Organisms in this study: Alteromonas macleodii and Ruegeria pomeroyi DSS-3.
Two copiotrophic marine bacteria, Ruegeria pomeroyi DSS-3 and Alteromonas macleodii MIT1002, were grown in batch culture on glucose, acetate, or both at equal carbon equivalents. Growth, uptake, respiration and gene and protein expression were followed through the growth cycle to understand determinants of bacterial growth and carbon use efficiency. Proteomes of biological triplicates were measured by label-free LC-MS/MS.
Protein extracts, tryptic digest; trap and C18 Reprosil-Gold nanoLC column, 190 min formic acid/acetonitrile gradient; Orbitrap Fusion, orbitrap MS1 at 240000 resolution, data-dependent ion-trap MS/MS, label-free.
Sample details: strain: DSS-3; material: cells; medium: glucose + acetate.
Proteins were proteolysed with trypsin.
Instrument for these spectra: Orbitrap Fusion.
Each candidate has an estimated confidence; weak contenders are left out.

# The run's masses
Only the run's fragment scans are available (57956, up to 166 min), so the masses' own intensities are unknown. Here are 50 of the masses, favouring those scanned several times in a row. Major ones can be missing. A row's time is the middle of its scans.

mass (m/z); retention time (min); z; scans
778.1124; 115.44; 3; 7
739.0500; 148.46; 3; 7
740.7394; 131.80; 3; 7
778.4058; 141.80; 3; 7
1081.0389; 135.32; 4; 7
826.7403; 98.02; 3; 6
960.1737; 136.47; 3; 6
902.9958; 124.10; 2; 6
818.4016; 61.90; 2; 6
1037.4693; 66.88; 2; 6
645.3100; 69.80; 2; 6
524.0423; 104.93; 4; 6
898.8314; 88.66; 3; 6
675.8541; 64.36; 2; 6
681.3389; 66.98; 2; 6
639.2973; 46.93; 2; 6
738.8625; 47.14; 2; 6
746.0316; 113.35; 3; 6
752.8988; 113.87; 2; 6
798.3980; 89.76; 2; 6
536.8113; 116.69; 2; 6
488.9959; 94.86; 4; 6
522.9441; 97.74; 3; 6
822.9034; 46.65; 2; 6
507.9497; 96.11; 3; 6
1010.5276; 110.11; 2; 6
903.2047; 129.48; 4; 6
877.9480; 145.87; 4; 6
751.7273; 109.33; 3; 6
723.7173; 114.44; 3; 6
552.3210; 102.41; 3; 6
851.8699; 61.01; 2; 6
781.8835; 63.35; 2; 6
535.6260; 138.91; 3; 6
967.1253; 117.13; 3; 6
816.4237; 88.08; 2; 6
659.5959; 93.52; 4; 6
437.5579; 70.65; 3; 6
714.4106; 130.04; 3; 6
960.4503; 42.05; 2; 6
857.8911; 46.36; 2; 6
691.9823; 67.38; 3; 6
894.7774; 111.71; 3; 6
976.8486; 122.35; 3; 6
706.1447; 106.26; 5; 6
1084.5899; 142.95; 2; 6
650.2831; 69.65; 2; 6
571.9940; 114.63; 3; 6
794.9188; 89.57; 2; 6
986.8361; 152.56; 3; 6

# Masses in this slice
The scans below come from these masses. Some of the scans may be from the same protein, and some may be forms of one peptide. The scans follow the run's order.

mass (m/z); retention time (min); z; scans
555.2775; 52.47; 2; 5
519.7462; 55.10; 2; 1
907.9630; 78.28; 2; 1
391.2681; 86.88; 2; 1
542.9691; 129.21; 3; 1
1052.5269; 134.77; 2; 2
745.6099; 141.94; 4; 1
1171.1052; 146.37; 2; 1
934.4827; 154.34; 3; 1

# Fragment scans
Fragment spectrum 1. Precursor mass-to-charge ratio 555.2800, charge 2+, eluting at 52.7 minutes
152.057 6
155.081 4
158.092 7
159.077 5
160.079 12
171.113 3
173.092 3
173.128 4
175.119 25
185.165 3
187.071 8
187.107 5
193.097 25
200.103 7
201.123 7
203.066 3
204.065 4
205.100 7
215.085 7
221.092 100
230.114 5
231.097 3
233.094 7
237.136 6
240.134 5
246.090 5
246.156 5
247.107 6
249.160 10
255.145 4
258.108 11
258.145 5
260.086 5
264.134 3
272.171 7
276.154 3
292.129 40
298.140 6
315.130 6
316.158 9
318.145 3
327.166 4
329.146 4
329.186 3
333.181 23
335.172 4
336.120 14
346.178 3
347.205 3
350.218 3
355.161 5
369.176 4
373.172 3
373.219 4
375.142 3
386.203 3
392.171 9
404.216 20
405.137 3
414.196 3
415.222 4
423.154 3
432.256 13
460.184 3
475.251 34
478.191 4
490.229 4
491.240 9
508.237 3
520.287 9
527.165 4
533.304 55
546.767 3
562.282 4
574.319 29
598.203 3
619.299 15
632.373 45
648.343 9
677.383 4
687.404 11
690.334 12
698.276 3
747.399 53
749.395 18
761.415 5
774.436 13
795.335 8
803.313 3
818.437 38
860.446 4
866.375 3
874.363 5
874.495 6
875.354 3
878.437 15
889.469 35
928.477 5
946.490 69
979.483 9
Possible peptides:
  YGAADVTVSAR: probable, 90%
From: Formate dehydrogenase, gamma subunit (SPO1794, Q5LSH4)
Annotated peaks: {"y1 +R": 175.119, "y2 +A": 246.156, "y4 +VS": 432.256, "y5 +T": 533.304, "y6 +V": 632.373, "y7 +D": 747.399, "y8 +A": 818.437, "y9 +A": 889.469, "y10 +G": 946.490, "b2 +YG": 221.092, "b3 +A": 292.129, "b5 +AD": 478.191, "y1-NH3": 158.092, "y3-NH3": 316.158, "y10-H2O": 928.477, "b5-H2O": 460.184, "a2": 193.097, "a3": 264.134, "parent-NH3²⁺": 546.767, "internal SA": 159.077, "internal VT-CO": 173.128, "internal AD": 187.071, "internal VS": 187.107, "internal GAA": 200.103, "internal VT": 201.123, "internal VSA-H2O": 240.134, "internal AAD": 258.108, "internal VSA": 258.145, "internal GAAD": 315.130}
Likely interfering peptide: YGDSLVAAGEK (2+), giving y2 276.154, b3 336.120, y4 404.216, b4 423.154, y5 475.251, y6 574.319, y7 687.404, y8 774.436

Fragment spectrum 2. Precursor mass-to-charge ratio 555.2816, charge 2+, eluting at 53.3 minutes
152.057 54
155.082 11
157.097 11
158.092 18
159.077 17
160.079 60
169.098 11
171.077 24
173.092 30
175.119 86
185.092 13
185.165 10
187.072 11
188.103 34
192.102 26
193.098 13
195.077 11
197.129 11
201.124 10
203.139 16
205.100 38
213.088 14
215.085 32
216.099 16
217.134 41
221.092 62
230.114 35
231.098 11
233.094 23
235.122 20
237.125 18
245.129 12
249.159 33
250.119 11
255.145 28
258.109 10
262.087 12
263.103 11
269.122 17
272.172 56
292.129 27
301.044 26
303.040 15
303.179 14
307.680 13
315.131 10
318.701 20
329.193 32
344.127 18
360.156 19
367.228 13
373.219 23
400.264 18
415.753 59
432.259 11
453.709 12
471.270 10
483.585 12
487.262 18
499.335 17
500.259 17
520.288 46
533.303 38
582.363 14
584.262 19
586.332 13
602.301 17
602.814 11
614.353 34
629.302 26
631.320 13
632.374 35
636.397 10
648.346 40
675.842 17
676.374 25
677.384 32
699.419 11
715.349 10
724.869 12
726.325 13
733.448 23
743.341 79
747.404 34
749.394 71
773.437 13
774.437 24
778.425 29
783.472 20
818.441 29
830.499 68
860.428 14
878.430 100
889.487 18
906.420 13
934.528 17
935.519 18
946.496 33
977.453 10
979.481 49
The same precursor as scan 1. The peaks in common include scan 1's y1, y4, y5, y6, y7, y8, y9 and y10.
Possible peptides:
  YGAADVTVSAR: confident, 99%
From: Formate dehydrogenase, gamma subunit (SPO1794, Q5LSH4)
Annotated peaks: {"y1 +R": 175.119, "y4 +VSA": 432.259, "y5 +T": 533.303, "y6 +V": 632.374, "y7 +D": 747.404, "y8 +A": 818.441, "y9 +A": 889.487, "y10 +G": 946.496, "b2 +YG": 221.092, "b3 +A": 292.129, "y1-NH3": 158.092, "y6-H2O": 614.353, "y6-H2O²⁺": 307.680, "a2": 193.098}
Likely interfering peptide: MTETQFTPR (2+), giving b2 233.094, y2 272.172, y3 373.219, y4 520.288, y5 648.346, y6 749.394, y8 979.481

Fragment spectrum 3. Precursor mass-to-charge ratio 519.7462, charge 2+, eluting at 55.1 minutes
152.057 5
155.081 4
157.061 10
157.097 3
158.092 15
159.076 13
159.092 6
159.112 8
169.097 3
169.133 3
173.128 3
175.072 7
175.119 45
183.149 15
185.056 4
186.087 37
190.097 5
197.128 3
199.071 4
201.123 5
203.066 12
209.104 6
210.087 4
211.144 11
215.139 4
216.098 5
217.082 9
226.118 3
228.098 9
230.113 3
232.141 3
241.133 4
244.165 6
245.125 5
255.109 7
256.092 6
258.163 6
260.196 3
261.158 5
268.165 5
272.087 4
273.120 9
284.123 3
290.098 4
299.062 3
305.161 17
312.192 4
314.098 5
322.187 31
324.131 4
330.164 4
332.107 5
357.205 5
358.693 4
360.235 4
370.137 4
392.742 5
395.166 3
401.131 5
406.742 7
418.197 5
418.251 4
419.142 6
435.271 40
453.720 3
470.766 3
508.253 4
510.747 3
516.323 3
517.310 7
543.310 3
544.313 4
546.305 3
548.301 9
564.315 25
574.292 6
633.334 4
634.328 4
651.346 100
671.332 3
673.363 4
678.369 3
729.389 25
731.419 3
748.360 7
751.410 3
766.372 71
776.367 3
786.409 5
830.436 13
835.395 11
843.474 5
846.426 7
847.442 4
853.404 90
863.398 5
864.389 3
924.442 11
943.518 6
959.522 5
Possible peptides:
  GGASDSEIFR: confident, 99%
From: Formate dehydrogenase, gamma subunit (SPO1794, Q5LSH4)
Annotated peaks: {"y1 +R": 175.119, "y2 +F": 322.187, "y3 +I": 435.271, "y4 +E": 564.315, "y5 +S": 651.346, "y6 +D": 766.372, "y7 +S": 853.404, "y8 +A": 924.442, "b3 +GGA": 186.087, "b4 +S": 273.120, "y2-NH3": 305.161, "y4-H2O": 546.305, "y5-H2O": 633.334, "y6-H2O": 748.360, "y7-H2O": 835.395, "y7-H2O²⁺": 418.197, "y8-H2O²⁺": 453.720, "b4-H2O": 255.109, "b5-H2O": 370.137, "a3": 158.092, "a4": 245.125, "internal AS": 159.076, "internal SD-CO": 175.072, "internal SD-H2O": 185.056, "internal SE-H2O": 199.071, "internal SD": 203.066, "internal GAS": 216.098, "internal SE": 217.082, "internal IF": 261.158, "internal SDS-H2O": 272.087, "internal SDS": 290.098, "internal DSE-H2O": 314.098, "internal SEI": 330.164, "internal DSE": 332.107, "internal SDSE": 419.142}

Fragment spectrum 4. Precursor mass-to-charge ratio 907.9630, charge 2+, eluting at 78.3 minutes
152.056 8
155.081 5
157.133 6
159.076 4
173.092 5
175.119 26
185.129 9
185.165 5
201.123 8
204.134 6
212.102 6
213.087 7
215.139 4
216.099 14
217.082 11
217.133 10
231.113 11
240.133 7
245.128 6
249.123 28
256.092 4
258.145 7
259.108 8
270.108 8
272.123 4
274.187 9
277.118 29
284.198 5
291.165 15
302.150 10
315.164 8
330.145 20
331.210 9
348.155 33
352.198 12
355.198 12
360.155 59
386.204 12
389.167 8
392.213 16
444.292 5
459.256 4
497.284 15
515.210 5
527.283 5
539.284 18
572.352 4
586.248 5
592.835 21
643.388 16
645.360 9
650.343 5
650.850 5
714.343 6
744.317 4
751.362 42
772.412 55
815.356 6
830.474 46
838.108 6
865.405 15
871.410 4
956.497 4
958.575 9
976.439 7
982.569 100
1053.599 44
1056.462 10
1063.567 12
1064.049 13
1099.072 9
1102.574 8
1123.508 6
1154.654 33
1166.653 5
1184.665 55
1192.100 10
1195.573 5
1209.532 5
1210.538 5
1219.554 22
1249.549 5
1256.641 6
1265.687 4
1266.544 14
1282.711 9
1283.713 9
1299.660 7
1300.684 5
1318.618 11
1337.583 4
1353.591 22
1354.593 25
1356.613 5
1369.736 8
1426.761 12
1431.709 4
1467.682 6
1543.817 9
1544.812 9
Possible peptides:
  ATDTGSQTAPLEAQLGVR: confident, 99%
From: Formate dehydrogenase, gamma subunit (SPO1794, Q5LSH4)
Annotated peaks: {"y1 +R": 175.119, "y2 +V": 274.187, "y3 +G": 331.210, "y4 +L": 444.292, "y5 +Q": 572.352, "y6 +A": 643.388, "y9 +PLE": 982.569, "y10 +A": 1053.599, "y11 +T": 1154.654, "y12 +Q": 1282.711, "y13 +S": 1369.736, "y14 +G": 1426.761, "b2 +AT": 173.092, "b4 +DT": 389.167, "y12-NH3": 1265.687, "b2-H2O": 155.081, "b3-H2O": 270.108, "b6-H2O": 515.210, "b8-H2O": 744.317, "b9-H2O": 815.356, "internal PLEAQ": 539.284, "y12+i": 1283.713}

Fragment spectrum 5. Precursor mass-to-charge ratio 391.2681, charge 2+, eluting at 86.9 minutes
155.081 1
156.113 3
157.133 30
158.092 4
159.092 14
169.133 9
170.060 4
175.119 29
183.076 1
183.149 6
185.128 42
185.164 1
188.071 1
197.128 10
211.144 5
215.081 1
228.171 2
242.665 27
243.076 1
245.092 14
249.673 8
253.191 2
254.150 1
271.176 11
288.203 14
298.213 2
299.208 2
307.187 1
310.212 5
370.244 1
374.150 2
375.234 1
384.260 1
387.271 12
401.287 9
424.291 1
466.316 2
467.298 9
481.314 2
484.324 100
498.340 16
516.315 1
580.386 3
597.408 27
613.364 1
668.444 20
Possible peptides:
  LALPVLR: confident, 99%
From: Transcriptional regulator, putative (SPO0068, Q5LWM5)
Annotated peaks: {"y1 +R": 175.119, "y2 +L": 288.203, "y3 +V": 387.271, "y4 +P": 484.324, "y4²⁺": 242.665, "y5 +L": 597.408, "y5²⁺": 299.208, "y6 +A": 668.444, "b2 +LA": 185.128, "b3 +L": 298.213, "y1-NH3": 158.092, "y2-NH3": 271.176, "y3-NH3": 370.244, "y4-H2O": 466.316, "y4-NH3": 467.298, "y5-NH3": 580.386, "a2": 157.133, "internal PV-CO": 169.133, "internal LP-CO": 183.149, "internal PV": 197.128, "internal LP": 211.144, "internal LPV": 310.212}

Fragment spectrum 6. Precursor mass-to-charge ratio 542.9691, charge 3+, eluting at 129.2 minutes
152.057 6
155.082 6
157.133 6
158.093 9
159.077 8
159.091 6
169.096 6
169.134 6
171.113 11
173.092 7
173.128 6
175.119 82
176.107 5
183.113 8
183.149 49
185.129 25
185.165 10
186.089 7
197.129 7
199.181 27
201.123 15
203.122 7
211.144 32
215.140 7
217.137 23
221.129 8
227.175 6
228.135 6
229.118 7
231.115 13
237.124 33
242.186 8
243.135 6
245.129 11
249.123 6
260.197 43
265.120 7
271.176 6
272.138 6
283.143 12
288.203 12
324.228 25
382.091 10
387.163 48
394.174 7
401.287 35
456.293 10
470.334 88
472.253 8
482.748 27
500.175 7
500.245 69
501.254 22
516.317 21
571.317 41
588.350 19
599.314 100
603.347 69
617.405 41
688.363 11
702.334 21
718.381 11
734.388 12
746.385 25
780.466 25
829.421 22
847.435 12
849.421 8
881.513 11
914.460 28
Possible peptides:
  DRDLVFTYFPILK: confident, 99%
From: Branched-chain amino acid ABC transporter, ATP-binding protein (SPO1848, Q5LSC0)
Annotated peaks: {"y2 +LK": 260.197, "y4 +PI": 470.334, "y5 +F": 617.405, "y6 +Y": 780.466, "y7 +T": 881.513, "b2 +DR": 272.138, "b3 +D": 387.163, "b4 +L": 500.245, "b5 +V": 599.314, "b6 +F": 746.385, "b7 +T": 847.435, "y2-H2O": 242.186, "b7-H2O": 829.421, "a4": 472.253, "a5": 571.317, "internal PIL": 324.228}

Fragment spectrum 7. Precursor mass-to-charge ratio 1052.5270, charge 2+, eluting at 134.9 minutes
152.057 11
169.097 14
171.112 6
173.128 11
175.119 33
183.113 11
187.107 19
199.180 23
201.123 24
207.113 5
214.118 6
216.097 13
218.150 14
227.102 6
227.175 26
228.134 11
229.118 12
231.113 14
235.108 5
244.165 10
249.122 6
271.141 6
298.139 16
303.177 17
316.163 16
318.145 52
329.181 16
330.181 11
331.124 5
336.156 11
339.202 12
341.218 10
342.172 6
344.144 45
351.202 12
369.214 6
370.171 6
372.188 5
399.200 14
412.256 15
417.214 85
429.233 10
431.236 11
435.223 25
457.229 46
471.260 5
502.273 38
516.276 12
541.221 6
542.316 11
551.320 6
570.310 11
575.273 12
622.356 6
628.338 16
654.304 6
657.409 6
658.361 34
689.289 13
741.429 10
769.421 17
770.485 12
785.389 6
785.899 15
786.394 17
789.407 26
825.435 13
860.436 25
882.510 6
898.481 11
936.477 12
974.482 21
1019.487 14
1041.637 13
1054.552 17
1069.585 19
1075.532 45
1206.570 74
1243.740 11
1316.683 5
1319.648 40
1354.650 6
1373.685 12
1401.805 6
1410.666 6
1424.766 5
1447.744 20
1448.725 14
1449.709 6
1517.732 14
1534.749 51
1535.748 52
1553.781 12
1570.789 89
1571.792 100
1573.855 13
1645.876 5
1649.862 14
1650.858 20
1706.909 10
Possible peptides:
  ILDDISQLMTNAMGVAQGAR: confident, 99%
From: Pyrroline-5-carboxylate reductase (SPO0909, Q5LUZ3)
Annotated peaks: {"y1 +R": 175.119, "y3 +GA": 303.177, "y4 +Q": 431.236, "y5 +A": 502.273, "y7 +GV": 658.361, "y8 +M": 789.407, "y9 +A": 860.436, "y10 +N": 974.482, "y11 +T": 1075.532, "y12 +M": 1206.570, "y13 +L": 1319.648, "y15 +SQ": 1534.749, "b2 +IL": 227.175, "b4 +DD": 457.229, "b5 +I": 570.310, "b8 +SQL": 898.481, "y15-NH3": 1517.732, "a2": 199.180, "a4": 429.233, "a5": 542.316, "internal GVA": 228.134, "internal ISQ": 329.181, "internal LDD": 344.144, "y15+i": 1535.748}
Likely interfering peptide: VSFTVPTGNFGDIFAGYIAK (2+), giving b2 187.107, y2 218.150, b4 435.223, y5 551.320, y6 622.356, y7 769.421, y8 882.510, y10 1054.552, y15 1570.789

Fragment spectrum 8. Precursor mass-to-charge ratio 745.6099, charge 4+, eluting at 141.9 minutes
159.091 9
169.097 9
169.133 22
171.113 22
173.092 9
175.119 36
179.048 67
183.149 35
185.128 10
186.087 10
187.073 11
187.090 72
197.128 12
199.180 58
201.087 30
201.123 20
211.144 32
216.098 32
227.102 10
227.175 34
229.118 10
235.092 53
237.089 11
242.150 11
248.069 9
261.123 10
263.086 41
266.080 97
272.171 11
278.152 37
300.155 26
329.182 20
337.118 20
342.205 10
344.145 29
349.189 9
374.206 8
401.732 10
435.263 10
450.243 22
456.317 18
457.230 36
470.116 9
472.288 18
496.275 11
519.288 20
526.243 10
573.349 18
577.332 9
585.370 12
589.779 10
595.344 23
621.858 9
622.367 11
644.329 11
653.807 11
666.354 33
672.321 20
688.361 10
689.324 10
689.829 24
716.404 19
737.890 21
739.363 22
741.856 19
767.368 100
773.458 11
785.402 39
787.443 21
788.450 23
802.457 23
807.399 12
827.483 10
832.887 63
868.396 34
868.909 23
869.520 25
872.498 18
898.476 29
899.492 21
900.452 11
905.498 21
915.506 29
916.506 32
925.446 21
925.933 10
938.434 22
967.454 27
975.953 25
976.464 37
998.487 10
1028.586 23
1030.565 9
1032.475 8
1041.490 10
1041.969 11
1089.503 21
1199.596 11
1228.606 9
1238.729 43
Against scan 7, the neutral mass is about 875.37 Da heavier. Shared peaks include that scan's b2, b4 and b8.
Possible peptides:
  ILDDISQLMTNAMGVAQGARDEAETAMK: confident, 99%
From: Pyrroline-5-carboxylate reductase (SPO0909, Q5LUZ3)
Annotated peaks: {"y2 +MK": 278.152, "y3 +A": 349.189, "y4 +T": 450.243, "y11²⁺": 589.779, "y12²⁺ +Q": 653.807, "y13²⁺ +A": 689.324, "y15²⁺ +GV": 767.368, "y16²⁺ +M": 832.887, "y17²⁺ +A": 868.396, "y19²⁺ +TN": 975.953, "y20²⁺ +M": 1041.490, "b2 +IL": 227.175, "b3 +D": 342.205, "b4 +D": 457.230, "b7 +ISQ": 785.402, "b8 +L": 898.476, "y2-NH3": 261.123, "y9-H2O": 1032.475, "y19-NH3²⁺": 967.454, "y21-NH3²⁺": 1089.503, "a2": 199.180, "internal ISQ": 329.182, "internal LDD": 344.145}
Likely interfering peptide: MMVDTQVRPSDVTKFPIIQAMLTVPR (4+), giving y1 175.119, b2 263.086, y2 272.171, y4 472.288, y5 585.370, y7 787.443, y8 915.506, y9 1028.586, y11 1238.729

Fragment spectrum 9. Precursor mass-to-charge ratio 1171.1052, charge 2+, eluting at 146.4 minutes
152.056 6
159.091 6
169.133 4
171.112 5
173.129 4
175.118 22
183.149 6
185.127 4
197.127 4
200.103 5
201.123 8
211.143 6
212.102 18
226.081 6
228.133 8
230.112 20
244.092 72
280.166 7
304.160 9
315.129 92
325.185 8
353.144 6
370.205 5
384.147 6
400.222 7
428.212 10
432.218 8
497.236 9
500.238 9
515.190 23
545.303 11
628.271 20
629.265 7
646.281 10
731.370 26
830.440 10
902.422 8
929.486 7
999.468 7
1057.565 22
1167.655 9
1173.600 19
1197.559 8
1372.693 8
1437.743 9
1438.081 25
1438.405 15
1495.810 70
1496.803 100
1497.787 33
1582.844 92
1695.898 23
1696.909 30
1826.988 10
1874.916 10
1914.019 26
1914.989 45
Possible peptides:
  DQAISMISPLIDQVVGELGAER: confident, 99%
From: Transcriptional regulator, putative (SPO0068, Q5LWM5)
Annotated peaks: {"y1 +R": 175.118, "y2 +E": 304.160, "y4 +GA": 432.218, "y5 +L": 545.303, "y7 +GE": 731.370, "y8 +V": 830.440, "y10 +QV": 1057.565, "y14": 1495.810, "y15 +S": 1582.844, "y16 +I": 1695.898, "y17 +M": 1826.988, "y18 +S": 1914.019, "b2 +DQ": 244.092, "b3 +A": 315.129, "b4 +I": 428.212, "b6 +SM": 646.281, "b2-H2O": 226.081, "b5-H2O": 497.236, "b6-H2O": 628.271, "b6-NH3": 629.265, "a4": 400.222, "internal LG": 171.112, "internal IS-CO": 173.129, "internal PL-CO": 183.149, "internal AI": 185.127, "internal QA": 200.103, "internal IS": 201.123, "internal PL": 211.143, "internal QV": 228.133, "y14+i": 1496.803, "y16+i": 1696.909}

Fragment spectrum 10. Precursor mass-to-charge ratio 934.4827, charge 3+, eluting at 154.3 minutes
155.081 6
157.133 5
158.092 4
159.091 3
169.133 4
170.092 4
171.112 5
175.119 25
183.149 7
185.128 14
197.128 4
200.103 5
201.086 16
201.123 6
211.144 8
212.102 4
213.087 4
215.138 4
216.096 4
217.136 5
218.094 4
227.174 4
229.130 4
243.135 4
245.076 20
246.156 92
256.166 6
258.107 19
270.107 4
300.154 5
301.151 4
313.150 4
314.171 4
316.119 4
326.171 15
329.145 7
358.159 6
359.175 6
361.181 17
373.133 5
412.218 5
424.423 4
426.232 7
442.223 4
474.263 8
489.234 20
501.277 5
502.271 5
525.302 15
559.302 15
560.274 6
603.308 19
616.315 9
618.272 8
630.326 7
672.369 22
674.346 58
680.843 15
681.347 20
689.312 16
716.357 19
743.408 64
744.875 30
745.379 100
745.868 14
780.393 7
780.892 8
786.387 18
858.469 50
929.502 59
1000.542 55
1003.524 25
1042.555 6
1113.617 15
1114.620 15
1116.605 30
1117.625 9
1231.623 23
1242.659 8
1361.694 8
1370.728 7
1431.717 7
Possible peptides:
  LPSQVFAPYLDEAGAELAAIAAELDAR: confident, 98%
From: DUF302 domain-containing protein (SPO2884, Q5LPG4)
Annotated peaks: {"y1 +R": 175.119, "y2 +A": 246.156, "y3 +D": 361.181, "y4 +L": 474.263, "y5 +E": 603.308, "y6 +A": 674.346, "y7 +A": 745.379, "y8 +I": 858.469, "y9 +A": 929.502, "y10 +A": 1000.542, "y11 +L": 1113.617, "y12 +E": 1242.659, "y14 +GA": 1370.728, "b2 +LP": 211.144, "b4 +SQ": 426.232, "b5 +V": 525.302, "b6 +F": 672.369, "b7 +A": 743.408, "b9 +PY": 1003.524, "b10 +L": 1116.605, "b11 +D": 1231.623, "b13 +EA": 1431.717, "y1-NH3": 158.092, "y2-NH3": 229.130, "a2": 183.149, "internal LA-CO": 157.133, "internal LA": 185.128, "internal AGA": 200.103, "internal EA": 201.086, "internal EL-CO": 215.138, "internal SQ": 216.096, "internal EL": 243.135, "internal DE": 245.076, "internal LAA": 256.166, "internal EAG": 258.107, "internal LDA": 300.154, "internal PSQ": 313.150, "internal AEL": 314.171, "internal EAGA": 329.145, "internal LDE": 358.159, "internal DEAG": 373.133, "internal PSQV": 412.218, "internal PYLD": 489.234, "internal PYLDE": 618.272, "internal PSQVFA": 630.326, "internal PYLDEA": 689.312, "y11+i": 1114.620}

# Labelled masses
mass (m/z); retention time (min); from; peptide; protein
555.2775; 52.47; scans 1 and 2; YGAADVTVSAR; Formate dehydrogenase, gamma subunit (Q5LSH4)
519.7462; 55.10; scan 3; GGASDSEIFR; Formate dehydrogenase, gamma subunit (Q5LSH4)
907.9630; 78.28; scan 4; ATDTGSQTAPLEAQLGVR; Formate dehydrogenase, gamma subunit (Q5LSH4)
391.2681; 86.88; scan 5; LALPVLR; Transcriptional regulator, putative (Q5LWM5)
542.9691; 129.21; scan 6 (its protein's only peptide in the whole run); DRDLVFTYFPILK; Branched-chain amino acid ABC transporter, ATP-binding protein (Q5LSC0) (rests on one peptide)
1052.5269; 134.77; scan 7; ILDDISQLMTNAMGVAQGAR; Pyrroline-5-carboxylate reductase (Q5LUZ3)
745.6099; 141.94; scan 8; ILDDISQLMTNAMGVAQGARDEAETAMK; Pyrroline-5-carboxylate reductase (Q5LUZ3)
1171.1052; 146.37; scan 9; DQAISMISPLIDQVVGELGAER; Transcriptional regulator, putative (Q5LWM5)
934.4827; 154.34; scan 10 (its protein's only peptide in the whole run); LPSQVFAPYLDEAGAELAAIAAELDAR; DUF302 domain-containing protein (Q5LPG4) (rests on one peptide)

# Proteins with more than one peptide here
- Scans 1, 2, 3 and 4: 3 peptides of Formate dehydrogenase, gamma subunit (SPO1794, Q5LSH4). These scans cover residues 53-80 and 84-94 of its 393 residues.
- Scans 5 and 9: 2 peptides of Transcriptional regulator, putative (SPO0068, Q5LWM5). These scans cover residues 107-128 and 131-137 of its 146 residues.
- Scans 7 and 8: 2 peptides of Pyrroline-5-carboxylate reductase (SPO0909, Q5LUZ3). These scans cover residues 7-34 of its 82 residues.